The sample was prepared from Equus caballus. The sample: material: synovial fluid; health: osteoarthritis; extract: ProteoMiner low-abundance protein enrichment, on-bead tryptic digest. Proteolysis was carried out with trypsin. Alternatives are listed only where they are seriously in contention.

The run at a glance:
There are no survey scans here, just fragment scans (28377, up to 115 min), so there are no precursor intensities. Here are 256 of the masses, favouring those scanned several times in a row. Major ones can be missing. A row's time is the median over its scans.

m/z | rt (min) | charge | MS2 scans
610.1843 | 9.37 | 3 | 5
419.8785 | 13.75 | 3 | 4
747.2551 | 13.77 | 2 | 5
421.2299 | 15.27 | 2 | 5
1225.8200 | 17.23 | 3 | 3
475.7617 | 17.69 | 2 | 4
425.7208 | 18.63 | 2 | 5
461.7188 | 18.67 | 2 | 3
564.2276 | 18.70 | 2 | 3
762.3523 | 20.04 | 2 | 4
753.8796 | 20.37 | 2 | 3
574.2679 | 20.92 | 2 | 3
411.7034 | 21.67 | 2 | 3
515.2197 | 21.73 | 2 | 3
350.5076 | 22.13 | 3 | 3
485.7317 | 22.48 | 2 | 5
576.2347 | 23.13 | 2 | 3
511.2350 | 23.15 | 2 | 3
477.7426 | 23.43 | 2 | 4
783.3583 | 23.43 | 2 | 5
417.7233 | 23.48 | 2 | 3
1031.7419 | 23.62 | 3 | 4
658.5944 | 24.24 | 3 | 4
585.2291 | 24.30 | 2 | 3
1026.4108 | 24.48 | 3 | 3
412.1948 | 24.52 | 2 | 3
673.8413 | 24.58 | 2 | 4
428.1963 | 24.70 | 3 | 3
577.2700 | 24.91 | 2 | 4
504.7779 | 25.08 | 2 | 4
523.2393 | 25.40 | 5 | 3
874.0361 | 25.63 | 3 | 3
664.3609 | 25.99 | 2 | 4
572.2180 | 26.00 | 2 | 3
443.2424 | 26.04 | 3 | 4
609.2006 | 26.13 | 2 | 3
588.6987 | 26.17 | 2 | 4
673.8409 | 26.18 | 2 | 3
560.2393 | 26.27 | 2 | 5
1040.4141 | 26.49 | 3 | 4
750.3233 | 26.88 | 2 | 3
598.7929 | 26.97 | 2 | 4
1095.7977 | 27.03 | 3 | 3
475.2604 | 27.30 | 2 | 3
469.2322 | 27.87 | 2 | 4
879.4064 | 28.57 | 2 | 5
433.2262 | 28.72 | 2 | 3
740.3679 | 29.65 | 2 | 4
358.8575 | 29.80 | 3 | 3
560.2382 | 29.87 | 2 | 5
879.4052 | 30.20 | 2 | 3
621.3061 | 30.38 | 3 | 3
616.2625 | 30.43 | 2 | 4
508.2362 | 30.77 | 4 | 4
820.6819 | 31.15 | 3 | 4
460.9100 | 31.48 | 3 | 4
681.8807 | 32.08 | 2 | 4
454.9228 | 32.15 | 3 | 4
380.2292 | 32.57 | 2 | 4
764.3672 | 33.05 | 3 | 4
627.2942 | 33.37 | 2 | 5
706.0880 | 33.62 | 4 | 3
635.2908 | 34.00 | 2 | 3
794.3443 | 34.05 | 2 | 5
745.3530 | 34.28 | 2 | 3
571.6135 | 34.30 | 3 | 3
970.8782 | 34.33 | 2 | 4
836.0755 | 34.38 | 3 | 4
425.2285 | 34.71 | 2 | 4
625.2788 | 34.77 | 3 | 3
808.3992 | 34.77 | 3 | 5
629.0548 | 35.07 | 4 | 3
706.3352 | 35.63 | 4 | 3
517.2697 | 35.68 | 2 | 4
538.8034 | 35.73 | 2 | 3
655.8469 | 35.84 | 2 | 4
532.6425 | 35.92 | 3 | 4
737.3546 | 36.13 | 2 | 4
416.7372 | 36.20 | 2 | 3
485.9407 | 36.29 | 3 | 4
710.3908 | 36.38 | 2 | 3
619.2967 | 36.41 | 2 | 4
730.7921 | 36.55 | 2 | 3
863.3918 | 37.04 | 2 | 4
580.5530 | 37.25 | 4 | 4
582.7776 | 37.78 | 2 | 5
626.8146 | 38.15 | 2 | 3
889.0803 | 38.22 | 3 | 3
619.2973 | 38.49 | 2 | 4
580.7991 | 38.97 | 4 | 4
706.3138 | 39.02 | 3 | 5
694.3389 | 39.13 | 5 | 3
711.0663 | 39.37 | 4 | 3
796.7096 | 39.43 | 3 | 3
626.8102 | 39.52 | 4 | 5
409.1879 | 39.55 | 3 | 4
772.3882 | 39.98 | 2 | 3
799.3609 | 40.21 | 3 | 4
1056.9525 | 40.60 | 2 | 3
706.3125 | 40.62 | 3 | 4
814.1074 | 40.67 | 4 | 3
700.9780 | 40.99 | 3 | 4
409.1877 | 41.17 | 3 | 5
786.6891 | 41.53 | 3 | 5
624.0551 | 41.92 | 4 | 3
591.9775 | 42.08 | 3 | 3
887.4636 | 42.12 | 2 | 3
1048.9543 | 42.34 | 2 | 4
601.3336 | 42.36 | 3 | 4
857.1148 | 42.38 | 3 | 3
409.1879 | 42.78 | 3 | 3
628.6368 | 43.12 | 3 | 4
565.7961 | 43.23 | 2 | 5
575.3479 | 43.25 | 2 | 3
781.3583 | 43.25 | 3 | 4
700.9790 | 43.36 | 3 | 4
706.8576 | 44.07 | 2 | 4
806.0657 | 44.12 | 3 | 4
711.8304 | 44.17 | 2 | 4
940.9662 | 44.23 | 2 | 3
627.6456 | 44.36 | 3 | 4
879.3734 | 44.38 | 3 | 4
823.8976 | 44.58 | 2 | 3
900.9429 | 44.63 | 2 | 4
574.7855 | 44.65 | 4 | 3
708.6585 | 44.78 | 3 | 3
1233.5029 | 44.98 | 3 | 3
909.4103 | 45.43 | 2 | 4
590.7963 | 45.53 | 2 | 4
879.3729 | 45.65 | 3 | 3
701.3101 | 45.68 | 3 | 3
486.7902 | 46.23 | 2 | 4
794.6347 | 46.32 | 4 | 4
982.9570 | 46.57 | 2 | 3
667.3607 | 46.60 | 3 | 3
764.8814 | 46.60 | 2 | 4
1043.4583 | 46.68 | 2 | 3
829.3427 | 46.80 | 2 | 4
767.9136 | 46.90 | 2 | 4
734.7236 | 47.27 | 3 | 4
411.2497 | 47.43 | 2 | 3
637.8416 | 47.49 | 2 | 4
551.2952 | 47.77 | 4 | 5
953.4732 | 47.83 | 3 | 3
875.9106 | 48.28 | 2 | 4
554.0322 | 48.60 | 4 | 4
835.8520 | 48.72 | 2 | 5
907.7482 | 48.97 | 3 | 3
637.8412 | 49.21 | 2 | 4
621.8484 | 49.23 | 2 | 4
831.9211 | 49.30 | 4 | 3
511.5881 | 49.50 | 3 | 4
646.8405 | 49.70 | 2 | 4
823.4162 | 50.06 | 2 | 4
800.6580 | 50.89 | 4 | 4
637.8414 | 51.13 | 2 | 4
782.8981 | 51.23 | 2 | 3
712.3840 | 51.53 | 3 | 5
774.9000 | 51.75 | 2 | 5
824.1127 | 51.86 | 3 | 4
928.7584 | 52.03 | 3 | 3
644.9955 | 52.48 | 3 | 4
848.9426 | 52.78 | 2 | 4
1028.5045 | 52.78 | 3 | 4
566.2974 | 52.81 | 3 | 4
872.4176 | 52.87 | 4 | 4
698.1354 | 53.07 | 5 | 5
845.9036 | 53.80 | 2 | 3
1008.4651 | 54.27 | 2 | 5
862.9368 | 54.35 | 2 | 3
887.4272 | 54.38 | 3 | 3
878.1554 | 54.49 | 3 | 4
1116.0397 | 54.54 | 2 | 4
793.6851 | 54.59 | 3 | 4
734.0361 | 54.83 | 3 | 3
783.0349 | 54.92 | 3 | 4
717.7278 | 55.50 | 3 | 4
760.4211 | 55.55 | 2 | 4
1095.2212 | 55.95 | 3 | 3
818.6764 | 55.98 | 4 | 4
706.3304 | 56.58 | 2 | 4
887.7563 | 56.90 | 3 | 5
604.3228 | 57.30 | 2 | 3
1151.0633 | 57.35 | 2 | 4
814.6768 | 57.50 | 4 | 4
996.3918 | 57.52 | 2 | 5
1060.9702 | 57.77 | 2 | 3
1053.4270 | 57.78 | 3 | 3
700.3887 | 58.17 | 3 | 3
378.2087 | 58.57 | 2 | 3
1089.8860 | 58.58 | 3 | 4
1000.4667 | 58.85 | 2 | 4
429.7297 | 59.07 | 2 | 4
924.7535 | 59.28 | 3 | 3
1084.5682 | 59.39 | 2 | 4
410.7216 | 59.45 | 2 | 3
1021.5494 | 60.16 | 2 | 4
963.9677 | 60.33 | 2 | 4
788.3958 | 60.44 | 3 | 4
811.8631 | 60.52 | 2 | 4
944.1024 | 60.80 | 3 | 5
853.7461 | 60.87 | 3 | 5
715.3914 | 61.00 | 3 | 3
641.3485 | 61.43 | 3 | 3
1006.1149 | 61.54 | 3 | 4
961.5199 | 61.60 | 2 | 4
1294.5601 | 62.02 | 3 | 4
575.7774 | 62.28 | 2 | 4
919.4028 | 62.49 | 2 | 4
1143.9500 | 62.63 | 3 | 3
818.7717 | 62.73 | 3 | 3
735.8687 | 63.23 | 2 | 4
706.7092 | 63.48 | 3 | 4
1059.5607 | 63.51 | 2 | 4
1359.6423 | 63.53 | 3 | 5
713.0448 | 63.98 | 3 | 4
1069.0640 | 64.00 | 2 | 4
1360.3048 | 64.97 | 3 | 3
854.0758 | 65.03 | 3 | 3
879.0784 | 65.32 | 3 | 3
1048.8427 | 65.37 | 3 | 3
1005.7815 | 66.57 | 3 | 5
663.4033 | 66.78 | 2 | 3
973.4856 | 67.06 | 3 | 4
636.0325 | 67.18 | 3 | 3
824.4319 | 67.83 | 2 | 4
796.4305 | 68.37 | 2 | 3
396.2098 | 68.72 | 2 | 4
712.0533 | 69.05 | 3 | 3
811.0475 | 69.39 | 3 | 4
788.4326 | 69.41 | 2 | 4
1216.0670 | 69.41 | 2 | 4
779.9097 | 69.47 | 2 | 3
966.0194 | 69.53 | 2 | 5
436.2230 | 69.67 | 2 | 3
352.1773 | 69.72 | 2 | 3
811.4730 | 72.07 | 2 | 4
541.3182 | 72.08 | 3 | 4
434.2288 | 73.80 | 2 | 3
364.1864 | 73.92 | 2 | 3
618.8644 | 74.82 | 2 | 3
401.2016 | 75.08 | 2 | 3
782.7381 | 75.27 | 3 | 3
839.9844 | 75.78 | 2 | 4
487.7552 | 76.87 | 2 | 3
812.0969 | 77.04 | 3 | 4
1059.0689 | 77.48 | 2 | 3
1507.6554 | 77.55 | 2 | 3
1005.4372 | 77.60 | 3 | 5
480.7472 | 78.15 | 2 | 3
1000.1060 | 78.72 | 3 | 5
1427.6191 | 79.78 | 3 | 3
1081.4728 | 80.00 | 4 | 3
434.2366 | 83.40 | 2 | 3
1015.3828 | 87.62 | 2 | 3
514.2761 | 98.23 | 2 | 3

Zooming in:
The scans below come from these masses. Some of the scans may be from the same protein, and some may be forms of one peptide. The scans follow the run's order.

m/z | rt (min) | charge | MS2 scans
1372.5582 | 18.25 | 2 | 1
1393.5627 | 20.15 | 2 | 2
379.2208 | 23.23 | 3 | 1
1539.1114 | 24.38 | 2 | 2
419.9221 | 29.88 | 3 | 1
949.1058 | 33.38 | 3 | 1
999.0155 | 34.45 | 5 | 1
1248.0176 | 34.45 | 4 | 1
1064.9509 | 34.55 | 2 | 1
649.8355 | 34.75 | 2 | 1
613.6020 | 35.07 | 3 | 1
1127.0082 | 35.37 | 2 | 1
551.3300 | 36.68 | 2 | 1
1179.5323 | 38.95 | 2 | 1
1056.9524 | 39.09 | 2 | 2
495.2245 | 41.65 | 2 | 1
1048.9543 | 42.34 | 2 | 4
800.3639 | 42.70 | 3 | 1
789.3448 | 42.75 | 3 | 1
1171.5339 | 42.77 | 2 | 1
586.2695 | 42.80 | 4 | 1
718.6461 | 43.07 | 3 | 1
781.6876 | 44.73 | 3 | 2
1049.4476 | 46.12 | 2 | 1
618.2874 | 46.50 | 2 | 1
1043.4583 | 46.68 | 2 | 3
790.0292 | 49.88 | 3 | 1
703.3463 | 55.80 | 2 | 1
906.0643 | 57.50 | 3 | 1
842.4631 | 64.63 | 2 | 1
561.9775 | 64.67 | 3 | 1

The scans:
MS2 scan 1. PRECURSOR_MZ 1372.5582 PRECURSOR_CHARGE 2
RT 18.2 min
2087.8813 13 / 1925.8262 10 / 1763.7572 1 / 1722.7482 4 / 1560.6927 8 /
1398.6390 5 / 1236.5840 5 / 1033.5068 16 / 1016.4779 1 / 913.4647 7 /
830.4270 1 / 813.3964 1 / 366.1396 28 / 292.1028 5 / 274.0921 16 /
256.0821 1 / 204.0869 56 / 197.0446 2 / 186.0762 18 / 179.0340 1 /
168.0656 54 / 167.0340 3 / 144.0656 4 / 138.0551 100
Sequence: no reliable match

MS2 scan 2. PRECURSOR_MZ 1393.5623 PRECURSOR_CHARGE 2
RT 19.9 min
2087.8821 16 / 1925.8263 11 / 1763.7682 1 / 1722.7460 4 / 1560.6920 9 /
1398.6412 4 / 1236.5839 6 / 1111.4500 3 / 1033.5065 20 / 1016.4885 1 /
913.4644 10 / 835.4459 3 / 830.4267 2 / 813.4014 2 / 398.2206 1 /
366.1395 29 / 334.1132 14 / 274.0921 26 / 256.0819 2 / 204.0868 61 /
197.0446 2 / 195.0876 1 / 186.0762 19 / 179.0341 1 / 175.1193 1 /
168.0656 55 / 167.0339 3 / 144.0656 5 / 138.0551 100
Sequence: GHVNFTR, glycosylated (about 1955 Da of glycan, composition uncertain), taking the precursor as the M+1 isotope peak, probability 90%
Fragment ions: oxonium HexNAc fragment 138.0551 | oxonium HexNAc fragment 144.0656 | oxonium HexNAc-2H2O 168.0656 | y1 175.1193 | oxonium HexNAc-H2O 186.0762 | b2 195.0876 | oxonium HexNAc 204.0868 | oxonium NeuAc-H2O 274.0921 | oxonium HexHexNAc 366.1395 | Y0 830.4267 | Y1 1033.5065 | Y2 1236.5839 | Y3 1398.6412 | Y4 1560.6920 | Y5 1722.7460

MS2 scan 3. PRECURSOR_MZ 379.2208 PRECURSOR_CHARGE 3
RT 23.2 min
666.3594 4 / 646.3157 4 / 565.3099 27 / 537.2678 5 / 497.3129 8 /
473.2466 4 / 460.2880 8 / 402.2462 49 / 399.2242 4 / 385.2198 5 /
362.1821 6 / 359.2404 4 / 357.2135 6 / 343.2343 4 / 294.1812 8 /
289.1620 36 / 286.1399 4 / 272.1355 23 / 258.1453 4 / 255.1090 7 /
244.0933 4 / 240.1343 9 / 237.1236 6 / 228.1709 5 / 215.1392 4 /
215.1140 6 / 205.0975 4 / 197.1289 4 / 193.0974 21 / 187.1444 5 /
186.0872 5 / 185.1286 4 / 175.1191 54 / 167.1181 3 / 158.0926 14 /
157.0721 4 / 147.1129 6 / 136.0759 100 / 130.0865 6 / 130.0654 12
Sequence: VKEITYINR, probability 99%
Fragment ions: imm. Y 136.0759 | y1-17 158.0926 | y1 175.1191 | IT-28 internal 187.1444 | IT-18 internal 197.1289 | IT internal 215.1392 | b2 228.1709 | KE-18 internal 240.1343 | KE internal 258.1453 | y2-17 272.1355 | y2 289.1620 | b3 357.2135 | y3-17 385.2198 | y3 402.2462 | y4 565.3099 | y5 666.3594

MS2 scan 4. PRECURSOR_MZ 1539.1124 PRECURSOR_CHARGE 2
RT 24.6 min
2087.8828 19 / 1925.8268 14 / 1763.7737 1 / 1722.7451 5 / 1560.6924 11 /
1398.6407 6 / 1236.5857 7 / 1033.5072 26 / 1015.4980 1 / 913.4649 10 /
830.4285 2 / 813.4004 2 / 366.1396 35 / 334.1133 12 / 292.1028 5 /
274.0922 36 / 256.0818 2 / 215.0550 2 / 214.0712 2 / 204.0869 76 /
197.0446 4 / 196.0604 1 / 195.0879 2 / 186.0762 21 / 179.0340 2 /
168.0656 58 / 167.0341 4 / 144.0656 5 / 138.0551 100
Sequence: not identified

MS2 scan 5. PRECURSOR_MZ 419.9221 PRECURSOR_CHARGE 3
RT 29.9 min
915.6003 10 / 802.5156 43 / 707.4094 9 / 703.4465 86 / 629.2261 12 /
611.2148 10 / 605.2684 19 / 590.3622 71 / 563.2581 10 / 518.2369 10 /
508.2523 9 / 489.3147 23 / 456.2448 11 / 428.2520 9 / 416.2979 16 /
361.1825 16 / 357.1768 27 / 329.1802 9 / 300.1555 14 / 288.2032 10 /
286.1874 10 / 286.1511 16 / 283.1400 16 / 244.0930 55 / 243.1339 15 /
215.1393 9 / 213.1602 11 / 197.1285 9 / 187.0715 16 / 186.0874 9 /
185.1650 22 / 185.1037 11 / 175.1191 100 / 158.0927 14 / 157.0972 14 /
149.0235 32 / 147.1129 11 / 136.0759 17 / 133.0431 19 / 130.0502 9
Sequence: VGGELVITSVKR, probability 99%
Fragment ions: b2 157.0972 | y1-17 158.0927 | y1 175.1191 | LV-28 internal 185.1650 | GE internal 187.0715 | IT-18 internal 197.1285 | LV internal 213.1602 | IT internal 215.1393 | EL internal 243.1339 | GGE internal 244.0930 | y2-17 286.1874 | GEL internal 300.1555 | GGEL internal 357.1768 | a5 428.2520 | b5 456.2448 | y4 489.3147 | y5 590.3622 | y6 703.4465 | y7 802.5156 | y8 915.6003

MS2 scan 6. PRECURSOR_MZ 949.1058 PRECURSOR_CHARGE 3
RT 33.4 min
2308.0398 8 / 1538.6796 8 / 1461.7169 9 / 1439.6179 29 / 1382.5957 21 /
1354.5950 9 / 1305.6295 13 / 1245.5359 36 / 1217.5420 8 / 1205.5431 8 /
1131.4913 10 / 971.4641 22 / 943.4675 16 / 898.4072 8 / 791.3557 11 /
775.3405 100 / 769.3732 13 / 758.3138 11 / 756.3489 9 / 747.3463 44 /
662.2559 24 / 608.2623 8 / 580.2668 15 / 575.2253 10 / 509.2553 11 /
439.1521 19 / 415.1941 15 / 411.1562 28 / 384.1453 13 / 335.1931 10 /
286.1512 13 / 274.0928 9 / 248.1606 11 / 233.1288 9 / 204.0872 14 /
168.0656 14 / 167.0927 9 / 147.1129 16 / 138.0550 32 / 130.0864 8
Sequence: no peptide assigned

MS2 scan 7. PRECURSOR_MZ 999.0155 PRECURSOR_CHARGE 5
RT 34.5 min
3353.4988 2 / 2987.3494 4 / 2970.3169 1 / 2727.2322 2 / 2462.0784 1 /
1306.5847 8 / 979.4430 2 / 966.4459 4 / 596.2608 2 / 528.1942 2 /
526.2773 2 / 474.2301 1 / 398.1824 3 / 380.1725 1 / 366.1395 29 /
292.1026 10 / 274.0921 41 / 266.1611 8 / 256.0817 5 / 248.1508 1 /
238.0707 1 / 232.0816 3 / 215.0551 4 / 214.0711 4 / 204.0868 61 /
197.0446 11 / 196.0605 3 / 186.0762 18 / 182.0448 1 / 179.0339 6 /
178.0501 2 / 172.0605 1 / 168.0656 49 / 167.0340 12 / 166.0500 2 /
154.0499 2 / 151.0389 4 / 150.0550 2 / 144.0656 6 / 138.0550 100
Sequence: none found

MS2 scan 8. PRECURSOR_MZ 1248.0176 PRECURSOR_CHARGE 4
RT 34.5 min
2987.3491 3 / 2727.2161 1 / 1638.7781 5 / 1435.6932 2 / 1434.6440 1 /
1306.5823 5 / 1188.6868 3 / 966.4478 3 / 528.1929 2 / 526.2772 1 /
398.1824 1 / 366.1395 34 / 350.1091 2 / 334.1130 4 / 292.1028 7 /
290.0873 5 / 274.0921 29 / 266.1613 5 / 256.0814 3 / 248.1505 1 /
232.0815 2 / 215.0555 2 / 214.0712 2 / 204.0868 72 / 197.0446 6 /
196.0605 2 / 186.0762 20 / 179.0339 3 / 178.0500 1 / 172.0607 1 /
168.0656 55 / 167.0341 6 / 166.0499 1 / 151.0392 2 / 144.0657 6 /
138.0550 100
Sequence: no confident match

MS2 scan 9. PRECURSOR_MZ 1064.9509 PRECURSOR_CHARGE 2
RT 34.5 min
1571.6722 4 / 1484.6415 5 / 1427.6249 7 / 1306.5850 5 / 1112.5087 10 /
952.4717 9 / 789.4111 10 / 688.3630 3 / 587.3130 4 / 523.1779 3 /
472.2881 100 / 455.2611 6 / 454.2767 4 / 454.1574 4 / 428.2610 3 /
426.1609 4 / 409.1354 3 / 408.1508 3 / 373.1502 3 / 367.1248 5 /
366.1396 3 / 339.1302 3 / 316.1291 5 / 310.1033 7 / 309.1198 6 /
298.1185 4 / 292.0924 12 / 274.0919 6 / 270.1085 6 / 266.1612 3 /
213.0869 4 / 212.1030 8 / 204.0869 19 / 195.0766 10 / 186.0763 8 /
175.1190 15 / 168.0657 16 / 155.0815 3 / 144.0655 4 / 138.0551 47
Sequence: NPDGSSSGPW(diox)C(cam)YTTDPTVR, probability 90%
Fragment ions: GP internal 155.0815 | y1 175.1190 | b2-17 195.0766 | b2 212.1030 | PD internal 213.0869 | PDG internal 270.1085 | b3-18 309.1198 | b3-17 310.1033 | PW(diox) internal 316.1291 | b4-18 366.1396 | b4-17 367.1248 | GPW(diox) internal 373.1502 | b5-17 454.1574 | y4-18 454.2767 | y4-17 455.2611 | y4 472.2881 | y5 587.3130 | y6 688.3630 | y7 789.4111 | y8 952.4717 | y9 1112.5087 | y11 1427.6249 | y12 1484.6415 | y13 1571.6722

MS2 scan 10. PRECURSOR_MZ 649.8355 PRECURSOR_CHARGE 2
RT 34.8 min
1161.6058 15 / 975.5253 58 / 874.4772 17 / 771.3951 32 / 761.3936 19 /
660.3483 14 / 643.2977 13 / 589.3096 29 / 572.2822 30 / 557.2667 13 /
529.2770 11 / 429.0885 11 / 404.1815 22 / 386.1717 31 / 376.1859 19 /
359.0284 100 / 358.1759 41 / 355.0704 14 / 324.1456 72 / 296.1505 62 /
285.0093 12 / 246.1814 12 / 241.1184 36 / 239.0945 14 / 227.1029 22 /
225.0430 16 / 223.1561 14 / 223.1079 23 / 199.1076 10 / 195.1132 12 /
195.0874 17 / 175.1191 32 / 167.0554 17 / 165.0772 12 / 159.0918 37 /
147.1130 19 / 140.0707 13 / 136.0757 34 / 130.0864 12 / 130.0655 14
Sequence: HWTLTAPPGYR, probability 99%
Fragment ions: imm. Y 136.0757 | imm. W 159.0918 | y1 175.1191 | PP internal 195.1132 | a2 296.1505 | b2 324.1456 | y5-17 572.2822 | y5 589.3096 | y6 660.3483 | y7 761.3936 | y8 874.4772 | y9 975.5253 | y10 1161.6058

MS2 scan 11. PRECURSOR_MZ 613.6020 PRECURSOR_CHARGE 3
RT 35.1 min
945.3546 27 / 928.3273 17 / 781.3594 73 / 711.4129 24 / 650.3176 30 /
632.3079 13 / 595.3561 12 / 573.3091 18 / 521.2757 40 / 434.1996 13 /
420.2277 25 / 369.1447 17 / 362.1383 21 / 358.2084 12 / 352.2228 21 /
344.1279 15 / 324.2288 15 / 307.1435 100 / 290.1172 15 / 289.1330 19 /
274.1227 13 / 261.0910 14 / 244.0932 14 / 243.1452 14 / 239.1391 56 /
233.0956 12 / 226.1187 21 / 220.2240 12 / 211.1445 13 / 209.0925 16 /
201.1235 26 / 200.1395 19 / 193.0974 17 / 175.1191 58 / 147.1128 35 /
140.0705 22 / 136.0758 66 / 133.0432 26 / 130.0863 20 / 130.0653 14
Sequence: NKNEDDNDIMETLC(cam)K, probability 99%
Fragment ions: y1-17 130.0863 | imm. C(cam) 133.0432 | y1 147.1128 | b2-17 226.1187 | ME-28 internal 233.0956 | b2 243.1452 | NE internal 244.0932 | ME internal 261.0910 | LC(cam) internal 274.1227 | y2-18 289.1330 | y2-17 290.1172 | y2 307.1435 | MET-18 internal 344.1279 | MET internal 362.1383 | y3 420.2277 | y4 521.2757 | y5-18 632.3079 | y5 650.3176 | y6 781.3594 | b8-17 928.3273 | b8 945.3546

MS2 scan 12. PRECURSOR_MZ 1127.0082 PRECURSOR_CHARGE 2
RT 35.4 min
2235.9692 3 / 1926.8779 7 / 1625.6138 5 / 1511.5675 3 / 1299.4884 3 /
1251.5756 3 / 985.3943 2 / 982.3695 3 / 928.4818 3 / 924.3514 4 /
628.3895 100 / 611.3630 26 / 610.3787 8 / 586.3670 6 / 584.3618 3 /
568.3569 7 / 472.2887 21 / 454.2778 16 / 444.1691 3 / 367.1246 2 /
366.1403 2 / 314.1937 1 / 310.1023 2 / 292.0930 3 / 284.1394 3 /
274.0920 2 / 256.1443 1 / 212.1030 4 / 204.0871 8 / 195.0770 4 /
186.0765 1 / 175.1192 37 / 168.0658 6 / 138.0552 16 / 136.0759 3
Sequence: NPDGSSSGPWC(cam)YTTDPTVRR, probability 90%
Fragment ions: imm. Y 136.0759 | y1 175.1192 | b2-17 195.0770 | b2 212.1030 | PW-28 internal 256.1443 | PW internal 284.1394 | b3-17 310.1023 | y2-17 314.1937 | b4-18 366.1403 | b4-17 367.1246 | PWC(cam) internal 444.1691 | PTVR internal 454.2778 | y5-18 610.3787 | y5-17 611.3630 | y5 628.3895 | y8-17 928.4818 | b10 985.3943 | y10-17 1251.5756 | b15 1625.6138 | y17 1926.8779

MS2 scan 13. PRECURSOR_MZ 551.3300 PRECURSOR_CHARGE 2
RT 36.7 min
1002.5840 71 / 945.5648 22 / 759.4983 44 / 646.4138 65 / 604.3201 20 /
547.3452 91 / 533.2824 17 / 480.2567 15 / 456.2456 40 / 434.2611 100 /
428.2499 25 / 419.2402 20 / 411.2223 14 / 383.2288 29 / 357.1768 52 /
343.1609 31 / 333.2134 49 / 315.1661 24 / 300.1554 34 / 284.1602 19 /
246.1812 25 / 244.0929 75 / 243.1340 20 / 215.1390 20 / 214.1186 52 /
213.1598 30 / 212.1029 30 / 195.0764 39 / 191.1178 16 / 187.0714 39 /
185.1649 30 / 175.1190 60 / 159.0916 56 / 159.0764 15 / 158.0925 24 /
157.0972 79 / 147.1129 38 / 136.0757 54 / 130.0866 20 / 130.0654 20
Against scan 5, this peptide measures about 156.10 Da lighter. The peaks in common include that scan's b2 and b5. Moved by the same mass: scan 5's y4 to 333.2134 (y3 here), y5 to 434.2611 (y4 here), y6 to 547.3452 (y5 here), y7 to 646.4138 (y6 here), y8 to 759.4983 (y7 here).
Sequence: VGGELVITSVK, probability 99%
Fragment ions: y1-17 130.0866 | y1 147.1129 | b2 157.0972 | GE-28 internal 159.0764 | LV-28 internal 185.1649 | GE internal 187.0714 | LV internal 213.1598 | b3 214.1186 | IT internal 215.1390 | EL internal 243.1340 | GGE internal 244.0929 | y2 246.1812 | GEL internal 300.1554 | a4 315.1661 | y3 333.2134 | b4 343.1609 | GGEL internal 357.1768 | a5 428.2499 | y4 434.2611 | b5 456.2456 | y5 547.3452 | y6 646.4138 | y7 759.4983 | y9 945.5648 | y10 1002.5840

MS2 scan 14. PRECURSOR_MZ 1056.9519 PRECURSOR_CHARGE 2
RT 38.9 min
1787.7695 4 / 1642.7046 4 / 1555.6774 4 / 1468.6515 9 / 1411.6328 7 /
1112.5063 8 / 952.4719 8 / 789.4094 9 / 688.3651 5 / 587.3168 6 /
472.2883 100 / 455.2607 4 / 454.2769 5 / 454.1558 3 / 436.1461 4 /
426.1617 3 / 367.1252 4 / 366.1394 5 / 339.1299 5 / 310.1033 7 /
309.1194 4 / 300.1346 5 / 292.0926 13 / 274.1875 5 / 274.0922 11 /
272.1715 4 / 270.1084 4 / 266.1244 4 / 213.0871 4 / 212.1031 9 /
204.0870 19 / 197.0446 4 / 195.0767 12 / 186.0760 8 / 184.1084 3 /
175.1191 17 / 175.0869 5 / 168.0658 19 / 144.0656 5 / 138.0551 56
Relative to scan 9, the neutral mass is about 16.00 Da lighter. The peaks in common include scan 9's b2, y1, y4, y5, y6, y7, y8 and y9. Shifted by that mass: that scan's y11 to 1411.6328, y12 to 1468.6515, y13 to 1555.6774.
Sequence: NPDGSSSGPW(ox)C(cam)YTTDPTVR, probability 50%; or NPDGSSSGP(ox)WC(cam)YTTDPTVR, probability 20%
The fragments leave the site open.
Fragment ions for the first candidate: y1 175.1191 | a2 184.1084 | b2-17 195.0767 | b2 212.1031 | PD internal 213.0871 | PDG internal 270.1084 | y2 274.1875 | PW(ox) internal 300.1346 | b3-18 309.1194 | b3-17 310.1033 | b4-18 366.1394 | b4-17 367.1252 | b5-17 454.1558 | y4-18 454.2769 | y4-17 455.2607 | y4 472.2883 | y5 587.3168 | y6 688.3651 | y7 789.4094 | y8 952.4719 | y9 1112.5063 | y11 1411.6328 | y12 1468.6515 | y13 1555.6774 | y14 1642.7046

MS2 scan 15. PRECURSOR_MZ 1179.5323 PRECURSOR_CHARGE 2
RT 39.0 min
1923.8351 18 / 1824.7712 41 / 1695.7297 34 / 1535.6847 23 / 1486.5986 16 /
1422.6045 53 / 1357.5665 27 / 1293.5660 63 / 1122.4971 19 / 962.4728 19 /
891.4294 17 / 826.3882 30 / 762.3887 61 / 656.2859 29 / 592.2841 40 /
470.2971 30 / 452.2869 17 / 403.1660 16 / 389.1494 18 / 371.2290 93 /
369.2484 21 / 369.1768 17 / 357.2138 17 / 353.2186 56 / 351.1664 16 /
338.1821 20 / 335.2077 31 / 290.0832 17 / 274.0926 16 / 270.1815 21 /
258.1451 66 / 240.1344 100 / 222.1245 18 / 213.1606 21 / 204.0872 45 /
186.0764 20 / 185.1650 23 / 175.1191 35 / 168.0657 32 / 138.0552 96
Sequence: EKLVEC(cam)LEGNC(cam)AEGLGM(ox)NYR, probability 90%
Fragment ions: y1 175.1191 | b2-18 240.1344 | b2 258.1451 | y2 338.1821 | b3-18 353.2186 | b3 371.2290 | VEC(cam) internal 389.1494 | EC(cam)L internal 403.1660 | b4-18 452.2869 | b4 470.2971 | y5-64 592.2841 | y5 656.2859 | y7-64 762.3887 | y7 826.3882 | y8-64 891.4294 | y9-64 962.4728 | y10-64 1122.4971 | y12-64 1293.5660 | y12 1357.5665 | y13-64 1422.6045 | y13 1486.5986 | y14-64 1535.6847 | y15-64 1695.7297 | y16-64 1824.7712 | y17-64 1923.8351

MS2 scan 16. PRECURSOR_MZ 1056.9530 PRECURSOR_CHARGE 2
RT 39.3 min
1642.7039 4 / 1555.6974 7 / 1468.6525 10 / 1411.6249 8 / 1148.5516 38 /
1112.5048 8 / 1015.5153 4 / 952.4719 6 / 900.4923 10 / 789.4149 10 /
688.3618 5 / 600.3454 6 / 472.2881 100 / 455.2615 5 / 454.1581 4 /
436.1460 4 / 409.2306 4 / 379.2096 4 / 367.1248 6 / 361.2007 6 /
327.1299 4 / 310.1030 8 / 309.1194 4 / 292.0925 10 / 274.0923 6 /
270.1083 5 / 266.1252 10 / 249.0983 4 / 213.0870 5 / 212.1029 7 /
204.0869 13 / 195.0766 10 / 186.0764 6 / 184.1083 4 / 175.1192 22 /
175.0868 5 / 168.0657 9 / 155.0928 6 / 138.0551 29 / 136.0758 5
Compared with scan 9, the neutral mass is about 16.00 Da lighter. Recurring here: that scan's b2, y1, y4, y6, y7, y8 and y9. Moved by the same mass: scan 9's y11 to 1411.6249, y12 to 1468.6525, y13 to 1555.6974.
Sequence: NPDGSSSGPW(ox)C(cam)YTTDPTVR, probability 50%; or NPDGSSSGP(ox)WC(cam)YTTDPTVR, probability 20%
The fragments leave the site open.
Fragment ions for the first candidate: imm. Y 136.0758 | y1 175.1192 | a2 184.1083 | b2-17 195.0766 | b2 212.1029 | PD internal 213.0870 | PDG internal 270.1083 | b3-18 309.1194 | b3-17 310.1030 | b3 327.1299 | b4-17 367.1248 | b5-17 454.1581 | y4-17 455.2615 | y4 472.2881 | y6 688.3618 | y7 789.4149 | y8 952.4719 | y9 1112.5048 | y11 1411.6249 | y12 1468.6525 | y13 1555.6974 | y14 1642.7039

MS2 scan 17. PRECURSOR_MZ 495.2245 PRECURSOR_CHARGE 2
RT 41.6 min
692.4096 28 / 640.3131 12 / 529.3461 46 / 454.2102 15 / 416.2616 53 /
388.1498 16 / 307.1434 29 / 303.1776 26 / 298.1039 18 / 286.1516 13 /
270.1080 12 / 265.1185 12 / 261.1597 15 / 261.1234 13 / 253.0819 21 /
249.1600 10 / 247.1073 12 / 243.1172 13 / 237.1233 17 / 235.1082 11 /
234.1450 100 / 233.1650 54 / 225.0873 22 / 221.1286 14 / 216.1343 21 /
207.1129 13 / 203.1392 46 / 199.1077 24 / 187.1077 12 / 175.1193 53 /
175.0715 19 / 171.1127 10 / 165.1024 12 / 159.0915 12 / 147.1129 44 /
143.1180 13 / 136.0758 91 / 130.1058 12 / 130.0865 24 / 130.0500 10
Sequence: DSFSVFC(cam)K, probability 90%
Fragment ions: y1-17 130.0865 | y1 147.1129 | a2 175.0715 | y2 307.1434 | y3 454.2102 | y5 640.3131

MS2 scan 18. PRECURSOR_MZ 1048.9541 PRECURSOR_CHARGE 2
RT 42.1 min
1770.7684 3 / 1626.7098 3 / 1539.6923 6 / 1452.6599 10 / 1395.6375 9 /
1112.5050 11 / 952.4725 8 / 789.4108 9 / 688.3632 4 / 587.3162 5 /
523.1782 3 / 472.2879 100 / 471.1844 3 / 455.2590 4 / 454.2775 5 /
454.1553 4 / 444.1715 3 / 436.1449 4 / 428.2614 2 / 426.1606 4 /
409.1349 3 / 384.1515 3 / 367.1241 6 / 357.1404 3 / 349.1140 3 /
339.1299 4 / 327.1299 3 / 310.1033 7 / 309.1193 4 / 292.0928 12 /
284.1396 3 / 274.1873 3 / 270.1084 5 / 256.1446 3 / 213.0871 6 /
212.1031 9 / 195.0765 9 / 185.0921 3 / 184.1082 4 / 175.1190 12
Compared with scan 9, the neutral mass is about 31.99 Da lighter. The peaks in common include scan 9's b2, y1, y4, y5, y6, y7, y8 and y9. Shifted by that mass: that scan's y11 to 1395.6375, y12 to 1452.6599, y13 to 1539.6923.
Sequence: NPDGSSSGPWC(cam)YTTDPTVR, probability 99%
Fragment ions: y1 175.1190 | a2 184.1082 | PD-28 internal 185.0921 | b2-17 195.0765 | b2 212.1031 | PD internal 213.0871 | PW-28 internal 256.1446 | PDG internal 270.1084 | y2 274.1873 | PW internal 284.1396 | b3-18 309.1193 | b3-17 310.1033 | b3 327.1299 | PDGS internal 357.1404 | b4-17 367.1241 | b4 384.1515 | PWC(cam) internal 444.1715 | b5-17 454.1553 | y4-18 454.2775 | y4-17 455.2590 | b5 471.1844 | y4 472.2879 | y5 587.3162 | y6 688.3632 | y7 789.4108 | y8 952.4725 | y9 1112.5050 | y11 1395.6375 | y12 1452.6599 | y13 1539.6923 | y14 1626.7098 | y16 1770.7684

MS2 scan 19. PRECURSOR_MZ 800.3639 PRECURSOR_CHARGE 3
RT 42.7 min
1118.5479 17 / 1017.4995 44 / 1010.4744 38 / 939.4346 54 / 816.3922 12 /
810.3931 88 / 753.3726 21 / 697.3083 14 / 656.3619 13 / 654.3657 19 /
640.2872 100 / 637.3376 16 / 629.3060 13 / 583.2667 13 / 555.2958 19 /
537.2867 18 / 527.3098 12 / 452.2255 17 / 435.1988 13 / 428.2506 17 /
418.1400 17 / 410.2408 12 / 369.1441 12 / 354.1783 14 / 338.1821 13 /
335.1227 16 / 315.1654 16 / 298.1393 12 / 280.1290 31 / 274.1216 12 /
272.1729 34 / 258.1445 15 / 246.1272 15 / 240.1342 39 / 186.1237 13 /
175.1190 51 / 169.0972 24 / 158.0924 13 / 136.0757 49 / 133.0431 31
Sequence: (cam)-EKLVEC(cam)LEGNC(cam)AEGLGMNYR, probability 60%
Fragment ions: imm. C(cam) 133.0431 | imm. Y 136.0757 | y1-17 158.0924 | y1 175.1190 | C(cam)L-28 internal 246.1272 | C(cam)L internal 274.1216 | b2-17 298.1393 | b2 315.1654 | y2 338.1821 | b3-18 410.2408 | C(cam)AEG internal 418.1400 | b3 428.2506 | y3-17 435.1988 | y3 452.2255 | y4 583.2667 | y5 640.2872 | b5 656.3619 | y6 753.3726 | y7 810.3931 | b6 816.3922 | y8 939.4346 | y9 1010.4744

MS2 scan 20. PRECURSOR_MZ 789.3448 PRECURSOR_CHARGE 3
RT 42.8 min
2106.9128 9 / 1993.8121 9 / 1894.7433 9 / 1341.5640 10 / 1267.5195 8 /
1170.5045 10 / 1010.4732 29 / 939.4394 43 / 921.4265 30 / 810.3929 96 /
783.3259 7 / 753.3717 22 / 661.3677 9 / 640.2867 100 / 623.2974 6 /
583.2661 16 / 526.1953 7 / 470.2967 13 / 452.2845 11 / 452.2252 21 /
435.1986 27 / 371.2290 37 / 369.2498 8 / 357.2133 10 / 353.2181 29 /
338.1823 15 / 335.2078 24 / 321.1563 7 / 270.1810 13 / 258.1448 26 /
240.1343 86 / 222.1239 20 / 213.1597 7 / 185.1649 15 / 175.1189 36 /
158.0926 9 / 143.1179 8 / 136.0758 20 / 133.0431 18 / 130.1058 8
Compared with scan 15, this peptide measures about 7.96 Da heavier. The peaks in common include that scan's b2, b3, b4, y1 and y2.
Sequence: EKLVEC(cam)LEGNC(cam)AEGLGMNYR and an aluminium ion in place of three protons (+23.958 Da), position not fixed by the fragments, probability 90%
Fragment ions: imm. C(cam) 133.0431 | imm. Y 136.0758 | y1-17 158.0926 | y1 175.1189 | LV-28 internal 185.1649 | LV internal 213.1597 | b2-18 240.1343 | b2 258.1448 | y2-17 321.1563 | y2 338.1823 | b3-18 353.2181 | b3 371.2290 | y3-17 435.1986 | y3 452.2252 | b4-18 452.2845 | b4 470.2967 | y4 583.2661 | b5 623.2974 | y5 640.2867 | y6 753.3717 | b6 783.3259 | y7 810.3929 | y8-18 921.4265 | y8 939.4394 | y9 1010.4732 | y10 1170.5045 | y11-17 1267.5195 | y12 1341.5640

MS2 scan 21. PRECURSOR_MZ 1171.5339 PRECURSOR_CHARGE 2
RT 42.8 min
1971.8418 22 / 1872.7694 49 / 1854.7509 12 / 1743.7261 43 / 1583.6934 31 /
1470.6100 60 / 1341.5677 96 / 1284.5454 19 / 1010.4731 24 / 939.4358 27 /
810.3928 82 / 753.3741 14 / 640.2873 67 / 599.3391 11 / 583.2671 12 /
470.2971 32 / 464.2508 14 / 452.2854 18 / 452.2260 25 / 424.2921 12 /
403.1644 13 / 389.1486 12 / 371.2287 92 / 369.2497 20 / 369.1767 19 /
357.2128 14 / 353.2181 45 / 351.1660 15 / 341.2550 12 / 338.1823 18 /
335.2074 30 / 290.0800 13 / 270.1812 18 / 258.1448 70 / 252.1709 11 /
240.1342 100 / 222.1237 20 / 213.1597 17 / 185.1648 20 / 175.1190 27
Against scan 15, the neutral mass is about 16.00 Da lighter. Recurring here: that scan's b2, b3, b4, y1 and y2. Shifted by that mass: scan 15's y5 to 640.2873, y7 to 810.3928, y12 to 1341.5677, y13 to 1470.6100.
Sequence: EKLVEC(cam)LEGNC(cam)AEGLGMNYR, probability 99%
Fragment ions: y1 175.1190 | LV-28 internal 185.1648 | LV internal 213.1597 | b2-18 240.1342 | b2 258.1448 | EC(cam) internal 290.0800 | y2 338.1823 | KLV internal 341.2550 | b3-18 353.2181 | b3 371.2287 | VEC(cam) internal 389.1486 | EC(cam)L internal 403.1644 | y3 452.2260 | b4-18 452.2854 | b4 470.2971 | y4 583.2671 | b5 599.3391 | y5 640.2873 | y6 753.3741 | y7 810.3928 | y8 939.4358 | y9 1010.4731 | y11 1284.5454 | y12 1341.5677 | y13 1470.6100 | y14 1583.6934 | y15 1743.7261 | y16-18 1854.7509 | y16 1872.7694 | y17 1971.8418

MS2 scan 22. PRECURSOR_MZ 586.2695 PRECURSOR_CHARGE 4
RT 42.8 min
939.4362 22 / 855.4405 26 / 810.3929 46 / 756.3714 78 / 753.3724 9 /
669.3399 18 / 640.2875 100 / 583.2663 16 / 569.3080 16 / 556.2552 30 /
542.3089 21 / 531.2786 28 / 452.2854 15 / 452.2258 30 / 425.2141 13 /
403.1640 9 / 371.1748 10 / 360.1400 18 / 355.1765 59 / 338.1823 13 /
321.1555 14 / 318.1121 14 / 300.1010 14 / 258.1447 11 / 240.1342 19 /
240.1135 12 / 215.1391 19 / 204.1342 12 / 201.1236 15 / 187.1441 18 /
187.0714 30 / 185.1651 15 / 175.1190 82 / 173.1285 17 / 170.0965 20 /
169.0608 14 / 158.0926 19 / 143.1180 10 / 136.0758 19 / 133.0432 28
The same neutral mass as scan 21, at another charge and at about the same time. Shared peaks include scan 21's y1, y2, y3, y4, y5, y6, y7 and y8.
Sequence: EKLVEC(cam)LEGNC(cam)AEGLGMNYR, probability 90%
Fragment ions: imm. C(cam) 133.0432 | imm. Y 136.0758 | y1-17 158.0926 | EG-18 internal 169.0608 | y1 175.1190 | EG internal 187.0714 | b2-18 240.1342 | b2 258.1447 | y2-17 321.1555 | y2 338.1823 | EC(cam)L internal 403.1640 | y3 452.2258 | b4-18 452.2854 | y4 583.2663 | y5 640.2875 | y6 753.3724 | y7 810.3929 | y8 939.4362

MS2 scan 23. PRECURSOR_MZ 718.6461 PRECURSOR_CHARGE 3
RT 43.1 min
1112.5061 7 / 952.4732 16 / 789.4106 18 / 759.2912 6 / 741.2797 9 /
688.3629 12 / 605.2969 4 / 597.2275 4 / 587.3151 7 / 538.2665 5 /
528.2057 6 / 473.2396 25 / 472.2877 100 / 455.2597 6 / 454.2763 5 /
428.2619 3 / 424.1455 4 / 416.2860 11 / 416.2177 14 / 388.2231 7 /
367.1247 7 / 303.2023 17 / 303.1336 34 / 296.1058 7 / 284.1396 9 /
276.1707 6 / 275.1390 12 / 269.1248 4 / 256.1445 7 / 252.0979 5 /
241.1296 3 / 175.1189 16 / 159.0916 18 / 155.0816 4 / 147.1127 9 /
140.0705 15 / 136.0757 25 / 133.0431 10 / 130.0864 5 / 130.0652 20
Compared with scan 18, this peptide measures about 57.02 Da heavier. The peaks in common include scan 18's y1, y4, y5, y6, y7, y8 and y9. Moved by the same mass: scan 18's b2 to 269.1248, b5 to 528.2057.
Sequence: (cam)-NPDGSSSGPWC(cam)YTTDPTVR, probability 60%
Fragment ions: imm. C(cam) 133.0431 | imm. Y 136.0757 | GP internal 155.0816 | imm. W 159.0916 | y1 175.1189 | a2 241.1296 | b2-17 252.0979 | PW-28 internal 256.1445 | b2 269.1248 | PW internal 284.1396 | b3-17 367.1247 | b4-17 424.1455 | y4-18 454.2763 | y4-17 455.2597 | y4 472.2877 | b5 528.2057 | y5 587.3151 | b6-18 597.2275 | y6 688.3629 | b8-18 741.2797 | b8 759.2912 | y7 789.4106 | y8 952.4732 | y9 1112.5061

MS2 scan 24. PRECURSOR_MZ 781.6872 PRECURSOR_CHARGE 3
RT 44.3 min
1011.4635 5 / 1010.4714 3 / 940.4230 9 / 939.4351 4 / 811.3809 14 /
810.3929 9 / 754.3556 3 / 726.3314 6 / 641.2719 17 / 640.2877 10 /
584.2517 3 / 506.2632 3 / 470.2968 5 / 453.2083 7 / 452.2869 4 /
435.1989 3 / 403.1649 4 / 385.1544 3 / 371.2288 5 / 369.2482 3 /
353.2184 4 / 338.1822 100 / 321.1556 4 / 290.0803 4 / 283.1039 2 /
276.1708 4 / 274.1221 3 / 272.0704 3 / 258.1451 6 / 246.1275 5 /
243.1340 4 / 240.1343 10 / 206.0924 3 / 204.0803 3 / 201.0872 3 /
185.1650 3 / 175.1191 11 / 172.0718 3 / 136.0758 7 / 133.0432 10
Relative to scan 21, the neutral mass is about 0.99 Da heavier. The peaks in common include scan 21's b2, b3, b4, y1 and y2. Moved by the same mass: scan 21's y3 to 453.2083, y4 to 584.2517, y5 to 641.2719, y6 to 754.3556, y7 to 811.3809.
Sequence: EKLVEC(cam)LEGNC(cam)AEGLGMN(deam)YR, probability 99%
Fragment ions: imm. C(cam) 133.0432 | imm. Y 136.0758 | GN internal 172.0718 | y1 175.1191 | AE internal 201.0872 | b2-18 240.1343 | LE internal 243.1340 | C(cam)L-28 internal 246.1275 | b2 258.1451 | EC(cam)-18 internal 272.0704 | C(cam)L internal 274.1221 | EC(cam) internal 290.0803 | y2-17 321.1556 | y2 338.1822 | b3-18 353.2184 | b3 371.2288 | EC(cam)L-18 internal 385.1544 | EC(cam)L internal 403.1649 | y3-18 435.1989 | b4-18 452.2869 | y3 453.2083 | b4 470.2968 | y4 584.2517 | y5 641.2719 | y6 754.3556 | y7 811.3809 | y8 940.4230 | y9 1011.4635

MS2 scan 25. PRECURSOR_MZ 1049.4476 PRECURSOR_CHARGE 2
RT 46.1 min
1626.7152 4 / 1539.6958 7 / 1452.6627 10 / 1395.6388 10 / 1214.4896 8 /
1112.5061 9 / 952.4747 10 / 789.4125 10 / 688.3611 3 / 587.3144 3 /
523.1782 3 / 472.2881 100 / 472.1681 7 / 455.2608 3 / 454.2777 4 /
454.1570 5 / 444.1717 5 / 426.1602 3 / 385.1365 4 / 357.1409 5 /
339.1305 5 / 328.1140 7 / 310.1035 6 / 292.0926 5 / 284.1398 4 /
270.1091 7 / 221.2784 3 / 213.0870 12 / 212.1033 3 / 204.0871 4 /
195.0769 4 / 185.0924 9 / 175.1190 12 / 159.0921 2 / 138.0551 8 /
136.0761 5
Against scan 18, this peptide measures about 0.99 Da heavier. Recurring here: scan 18's y6, y7, y8, y9, y11, y12, y13 and y14. Shifted by that mass: that scan's b2 to 213.0870, b3 to 328.1140, b4 to 385.1365, b5 to 472.1681.
Sequence: N(deam)PDGSSSGPWC(cam)YTTDPTVR, probability 95%
Fragment ions: imm. Y 136.0761 | imm. W 159.0921 | y1 175.1190 | a2 185.0924 | b2-18 195.0769 | b2 213.0870 | PDG internal 270.1091 | PW internal 284.1398 | b3-18 310.1035 | b3 328.1140 | a4 357.1409 | b4 385.1365 | a5 444.1717 | b5-18 454.1570 | y4-18 454.2777 | y4-17 455.2608 | b5 472.1681 | y4 472.2881 | y5 587.3144 | y6 688.3611 | y7 789.4125 | y8 952.4747 | y9 1112.5061 | y11 1395.6388 | y12 1452.6627 | y13 1539.6958 | y14 1626.7152

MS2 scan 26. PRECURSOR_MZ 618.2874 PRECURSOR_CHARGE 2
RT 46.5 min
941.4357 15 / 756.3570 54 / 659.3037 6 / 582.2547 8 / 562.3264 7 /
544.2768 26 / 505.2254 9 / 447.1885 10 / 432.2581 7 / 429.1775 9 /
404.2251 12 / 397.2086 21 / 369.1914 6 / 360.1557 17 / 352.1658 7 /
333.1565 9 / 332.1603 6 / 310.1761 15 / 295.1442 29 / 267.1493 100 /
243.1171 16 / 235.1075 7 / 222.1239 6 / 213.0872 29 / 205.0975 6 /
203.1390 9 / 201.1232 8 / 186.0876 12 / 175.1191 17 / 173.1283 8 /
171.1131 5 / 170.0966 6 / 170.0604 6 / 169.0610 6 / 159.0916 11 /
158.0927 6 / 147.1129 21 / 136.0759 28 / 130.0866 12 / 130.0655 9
Sequence: FFGQPDFSYK, probability 90%
Fragment ions: y1-17 130.0866 | imm. Y 136.0759 | y1 147.1129 | GQ-28 internal 158.0927 | GQ internal 186.0876 | FG internal 205.0975 | PD internal 213.0872 | FS internal 235.1075 | a2 267.1493 | b2 295.1442 | y2 310.1761 | FGQ internal 333.1565 | b3 352.1658 | PDF internal 360.1557 | y3 397.2086 | PDFS internal 447.1885 | y4 544.2768 | y5 659.3037 | y6 756.3570 | y8 941.4357

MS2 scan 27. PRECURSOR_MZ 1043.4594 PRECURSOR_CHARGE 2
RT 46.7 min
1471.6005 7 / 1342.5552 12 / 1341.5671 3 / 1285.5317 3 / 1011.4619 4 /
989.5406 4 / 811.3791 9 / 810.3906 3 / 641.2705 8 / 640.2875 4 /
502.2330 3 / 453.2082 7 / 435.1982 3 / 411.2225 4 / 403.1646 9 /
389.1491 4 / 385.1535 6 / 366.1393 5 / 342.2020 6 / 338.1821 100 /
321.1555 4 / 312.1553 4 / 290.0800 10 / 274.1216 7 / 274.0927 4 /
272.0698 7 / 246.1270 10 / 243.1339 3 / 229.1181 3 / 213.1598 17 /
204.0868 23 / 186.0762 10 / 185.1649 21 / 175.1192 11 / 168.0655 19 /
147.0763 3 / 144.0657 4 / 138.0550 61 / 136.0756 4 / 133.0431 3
Compared with scan 24, the neutral mass is about 257.14 Da lighter. Recurring here: scan 24's y1, y2, y3, y5, y7 and y9. Shifted by that mass: scan 24's b4 to 213.1598 (b2 here).
Sequence: LVEC(cam)LEGNC(cam)AEGLGMN(deam)YR, probability 99%
Fragment ions: imm. C(cam) 133.0431 | imm. Y 136.0756 | y1 175.1192 | a2 185.1649 | b2 213.1598 | VE internal 229.1181 | LE internal 243.1339 | C(cam)L-28 internal 246.1270 | EC(cam)-18 internal 272.0698 | C(cam)L internal 274.1216 | EC(cam) internal 290.0800 | y2-17 321.1555 | y2 338.1821 | b3 342.2020 | EC(cam)L-18 internal 385.1535 | VEC(cam) internal 389.1491 | EC(cam)L internal 403.1646 | y3-18 435.1982 | y3 453.2082 | b4 502.2330 | y5 641.2705 | y7 811.3791 | y9 1011.4619 | y11 1285.5317 | y12 1342.5552 | y13 1471.6005

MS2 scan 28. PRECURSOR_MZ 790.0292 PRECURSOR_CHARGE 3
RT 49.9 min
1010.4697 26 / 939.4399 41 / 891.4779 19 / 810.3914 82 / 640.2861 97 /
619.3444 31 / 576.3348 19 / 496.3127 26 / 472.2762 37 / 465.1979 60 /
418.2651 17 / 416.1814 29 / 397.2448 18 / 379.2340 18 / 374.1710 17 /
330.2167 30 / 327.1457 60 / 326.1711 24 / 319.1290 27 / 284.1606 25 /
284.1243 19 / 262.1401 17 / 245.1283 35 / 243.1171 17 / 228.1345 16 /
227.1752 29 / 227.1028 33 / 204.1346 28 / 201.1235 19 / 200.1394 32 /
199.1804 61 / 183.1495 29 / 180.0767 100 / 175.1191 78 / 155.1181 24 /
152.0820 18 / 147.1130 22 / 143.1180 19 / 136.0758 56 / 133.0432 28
Sequence: (+26)-EKLVEC(cam)LEGNC(cam)AEGLGMNYR, probability 25%
Fragment ions: imm. C(cam) 133.0432 | imm. Y 136.0758 | y1 175.1191 | GLG internal 228.1345 | b2 284.1606 | b3-18 379.2340 | b3 397.2448 | b4 496.3127 | y5 640.2861 | y7 810.3914 | y8 939.4399 | y9 1010.4697

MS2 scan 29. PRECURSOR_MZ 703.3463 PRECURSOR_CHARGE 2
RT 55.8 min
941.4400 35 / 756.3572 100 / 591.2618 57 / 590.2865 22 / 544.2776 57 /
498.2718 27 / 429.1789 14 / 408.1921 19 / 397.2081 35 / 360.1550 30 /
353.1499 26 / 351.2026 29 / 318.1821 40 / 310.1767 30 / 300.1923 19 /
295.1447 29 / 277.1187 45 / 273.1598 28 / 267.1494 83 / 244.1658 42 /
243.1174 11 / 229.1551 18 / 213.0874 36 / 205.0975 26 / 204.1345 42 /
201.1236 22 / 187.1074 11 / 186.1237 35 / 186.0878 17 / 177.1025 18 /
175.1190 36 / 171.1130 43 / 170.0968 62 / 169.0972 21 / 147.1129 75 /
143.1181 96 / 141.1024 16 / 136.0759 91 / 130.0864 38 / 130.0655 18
Compared with scan 26, the neutral mass is about 170.12 Da heavier. Shared peaks include scan 26's y1, y2, y3, y4, y6 and y8.
Sequence: GLFFGQPDFSYK, probability 99%
Fragment ions: y1-17 130.0864 | imm. Y 136.0759 | a2 143.1181 | y1 147.1129 | b2 171.1130 | FG-28 internal 177.1025 | GQ internal 186.0878 | FG internal 205.0975 | PD internal 213.0874 | FF-28 internal 267.1494 | FF internal 295.1447 | y2 310.1767 | b3 318.1821 | PDF internal 360.1550 | y3 397.2081 | y4 544.2776 | y6 756.3572 | y8 941.4400

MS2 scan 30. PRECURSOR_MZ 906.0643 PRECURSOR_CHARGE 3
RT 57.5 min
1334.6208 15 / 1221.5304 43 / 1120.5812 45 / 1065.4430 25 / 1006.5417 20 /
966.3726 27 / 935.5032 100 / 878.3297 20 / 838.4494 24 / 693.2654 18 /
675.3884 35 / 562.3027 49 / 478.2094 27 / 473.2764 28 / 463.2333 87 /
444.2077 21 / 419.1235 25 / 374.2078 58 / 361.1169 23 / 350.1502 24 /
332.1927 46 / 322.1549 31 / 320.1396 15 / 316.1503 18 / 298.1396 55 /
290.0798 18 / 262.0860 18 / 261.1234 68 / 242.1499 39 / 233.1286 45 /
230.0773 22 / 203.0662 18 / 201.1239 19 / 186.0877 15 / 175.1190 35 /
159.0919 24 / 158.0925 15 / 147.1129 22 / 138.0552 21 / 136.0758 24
Sequence: DSLQC(cam)TC(cam)EEMNDINAPYLVMGQK, probability 99%
Fragment ions: imm. Y 136.0758 | y1 147.1129 | NA-28 internal 158.0925 | NA internal 186.0877 | SL internal 201.1239 | b2 203.0662 | ND internal 230.0773 | PY-28 internal 233.1286 | LQ internal 242.1499 | PY internal 261.1234 | C(cam)T internal 262.0860 | C(cam)E internal 290.0798 | b3-18 298.1396 | b3 316.1503 | y3 332.1927 | MND internal 361.1169 | PYL internal 374.2078 | C(cam)EE internal 419.1235 | b4 444.2077 | y4 463.2333 | PYLV internal 473.2764 | y5 562.3027 | y6 675.3884 | y7 838.4494 | y8 935.5032 | y9 1006.5417 | y10 1120.5812
Likely interfering peptide: WYQIGVVSWGEGC(cam)DR, charge 2, m/z 906.41; its peaks: y1 175.1190 | b2 350.1502 | b3 478.2094 | y6 693.2654 | y8 966.3726 | y9 1065.4430 | y11 1221.5304 | y12 1334.6208

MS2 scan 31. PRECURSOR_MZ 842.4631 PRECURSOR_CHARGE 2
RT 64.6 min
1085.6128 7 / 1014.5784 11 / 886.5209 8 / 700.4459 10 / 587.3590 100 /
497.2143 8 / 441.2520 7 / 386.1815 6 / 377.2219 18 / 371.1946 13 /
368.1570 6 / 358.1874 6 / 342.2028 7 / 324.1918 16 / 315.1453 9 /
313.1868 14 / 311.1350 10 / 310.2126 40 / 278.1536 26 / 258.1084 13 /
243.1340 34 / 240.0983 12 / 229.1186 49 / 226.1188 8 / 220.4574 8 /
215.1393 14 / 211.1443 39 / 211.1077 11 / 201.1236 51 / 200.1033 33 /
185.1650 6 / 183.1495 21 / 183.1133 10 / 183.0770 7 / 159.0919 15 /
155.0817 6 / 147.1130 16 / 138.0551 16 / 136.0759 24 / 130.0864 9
Sequence: EVLEQAGAWIPLVMK, probability 99%
Fragment ions: y1-17 130.0864 | y1 147.1130 | imm. W 159.0919 | IP-28 internal 183.1495 | QA internal 200.1033 | a2 201.1236 | b2-18 211.1077 | IP internal 211.1443 | LE-28 internal 215.1393 | b2 229.1186 | EQ-18 internal 240.0983 | LE internal 243.1340 | EQ internal 258.1084 | y2 278.1536 | PLV internal 310.2126 | GAW internal 315.1453 | b3-18 324.1918 | b3 342.2028 | LEQ internal 371.1946 | y3 377.2219 | AGAW internal 386.1815 | PLVM internal 441.2520 | y5 587.3590 | y6 700.4459 | y7 886.5209 | y9 1014.5784 | y10 1085.6128

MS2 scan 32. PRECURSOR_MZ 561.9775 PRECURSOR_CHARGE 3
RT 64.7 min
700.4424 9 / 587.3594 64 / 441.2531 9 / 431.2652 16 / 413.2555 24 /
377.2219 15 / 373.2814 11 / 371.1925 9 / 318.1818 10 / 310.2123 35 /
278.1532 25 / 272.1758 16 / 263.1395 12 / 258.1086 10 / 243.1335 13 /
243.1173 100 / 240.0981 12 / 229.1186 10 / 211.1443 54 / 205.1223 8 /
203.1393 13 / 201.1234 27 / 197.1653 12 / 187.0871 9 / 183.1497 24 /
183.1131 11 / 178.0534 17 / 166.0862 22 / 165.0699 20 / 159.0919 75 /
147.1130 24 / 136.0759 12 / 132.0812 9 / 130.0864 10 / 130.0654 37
The same neutral mass as scan 31, at another charge and at about the same time. Shared peaks include scan 31's b2, y1, y2, y3, y5 and y6.
Sequence: EVLEQAGAWIPLVMK, probability 90%
Fragment ions: y1-17 130.0864 | y1 147.1130 | imm. W 159.0919 | a2 201.1234 | b2 229.1186 | y2 278.1532 | PLV internal 310.2123 | LEQ internal 371.1925 | y3 377.2219 | PLVM internal 441.2531 | y5 587.3594 | y6 700.4424

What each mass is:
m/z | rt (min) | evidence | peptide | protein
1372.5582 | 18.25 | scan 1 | unknown | -
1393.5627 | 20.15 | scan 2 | GHVNFTR carrying about 1955 Da of N-glycan of unsettled composition, taking the precursor as the M+1 isotope peak | Prothrombin (F7BFJ1)
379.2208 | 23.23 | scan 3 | VKEITYINR | SFRP2
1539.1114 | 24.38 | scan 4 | unknown | -
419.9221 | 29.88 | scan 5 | VGGELVITSVKR | SFRP2
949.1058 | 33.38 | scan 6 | unknown | -
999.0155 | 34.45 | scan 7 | unknown | -
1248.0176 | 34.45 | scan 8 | unknown | -
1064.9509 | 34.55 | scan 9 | NPDGSSSGPW(diox)C(cam)YTTDPTVR | Prothrombin (F7BFJ1)
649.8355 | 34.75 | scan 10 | HWTLTAPPGYR | MASP2
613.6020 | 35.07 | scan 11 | NKNEDDNDIMETLC(cam)K | SFRP2
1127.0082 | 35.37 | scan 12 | NPDGSSSGPWC(cam)YTTDPTVRR | Prothrombin (F7BFJ1)
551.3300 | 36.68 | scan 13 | VGGELVITSVK | SFRP2
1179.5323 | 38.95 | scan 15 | EKLVEC(cam)LEGNC(cam)AEGLGM(ox)NYR | Prothrombin (F7BFJ1)
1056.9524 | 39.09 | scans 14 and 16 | NPDGSSSGPW(ox)C(cam)YTTDPTVR (uncertain) | Prothrombin (F7BFJ1), if the peptide is right
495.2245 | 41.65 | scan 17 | DSFSVFC(cam)K | MASP2
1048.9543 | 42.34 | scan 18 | NPDGSSSGPWC(cam)YTTDPTVR | Prothrombin (F7BFJ1)
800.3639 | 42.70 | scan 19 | (cam)-EKLVEC(cam)LEGNC(cam)AEGLGMNYR (uncertain) | Prothrombin (F7BFJ1), if the peptide is right
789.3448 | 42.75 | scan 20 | EKLVEC(cam)LEGNC(cam)AEGLGMNYR with an aluminium ion in place of three protons (+23.958 Da); the site is not settled | Prothrombin (F7BFJ1)
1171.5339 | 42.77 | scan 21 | EKLVEC(cam)LEGNC(cam)AEGLGMNYR | Prothrombin (F7BFJ1)
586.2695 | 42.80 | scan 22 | EKLVEC(cam)LEGNC(cam)AEGLGMNYR | Prothrombin (F7BFJ1)
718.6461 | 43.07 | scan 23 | (cam)-NPDGSSSGPWC(cam)YTTDPTVR (uncertain) | Prothrombin (F7BFJ1), if the peptide is right
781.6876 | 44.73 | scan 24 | EKLVEC(cam)LEGNC(cam)AEGLGMN(deam)YR | Prothrombin (F7BFJ1)
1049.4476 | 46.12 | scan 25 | N(deam)PDGSSSGPWC(cam)YTTDPTVR | Prothrombin (F7BFJ1)
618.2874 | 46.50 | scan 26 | FFGQPDFSYK | SFRP2
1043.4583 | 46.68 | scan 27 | LVEC(cam)LEGNC(cam)AEGLGMN(deam)YR | Prothrombin (F7BFJ1)
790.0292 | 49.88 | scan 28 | (+26)-EKLVEC(cam)LEGNC(cam)AEGLGMNYR (only a guess) | Prothrombin (F7BFJ1), if the peptide is right
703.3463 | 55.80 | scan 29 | GLFFGQPDFSYK | SFRP2
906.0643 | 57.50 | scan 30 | DSLQC(cam)TC(cam)EEMNDINAPYLVMGQK | SFRP2
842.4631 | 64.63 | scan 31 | EVLEQAGAWIPLVMK | SFRP2
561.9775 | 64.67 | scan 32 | EVLEQAGAWIPLVMK | SFRP2

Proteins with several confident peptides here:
- Scans 2, 9, 12, 15, 18, 20, 21, 22, 24, 25 and 27: 5 peptides of Prothrombin (F2, F7BFJ1). These scans cover residues 99-125 and 160-179 of its 622 residues. Scans 14, 16, 19, 23 and 28 may belong here too.
- Scans 3, 5, 11, 13, 26, 29, 30, 31 and 32: 8 peptides of Secreted frizzled-related protein 2 (SFRP2, A0A9L0T1H4). These scans cover residues 24-35, 70-84, 176-190, 199-207 and 240-274 of its 294 residues.
- Scans 10 and 17: 2 peptides of Complement C1s subcomponent (MASP2, F6YAM5). These scans cover residues 46-56 and 322-329 of its 687 residues.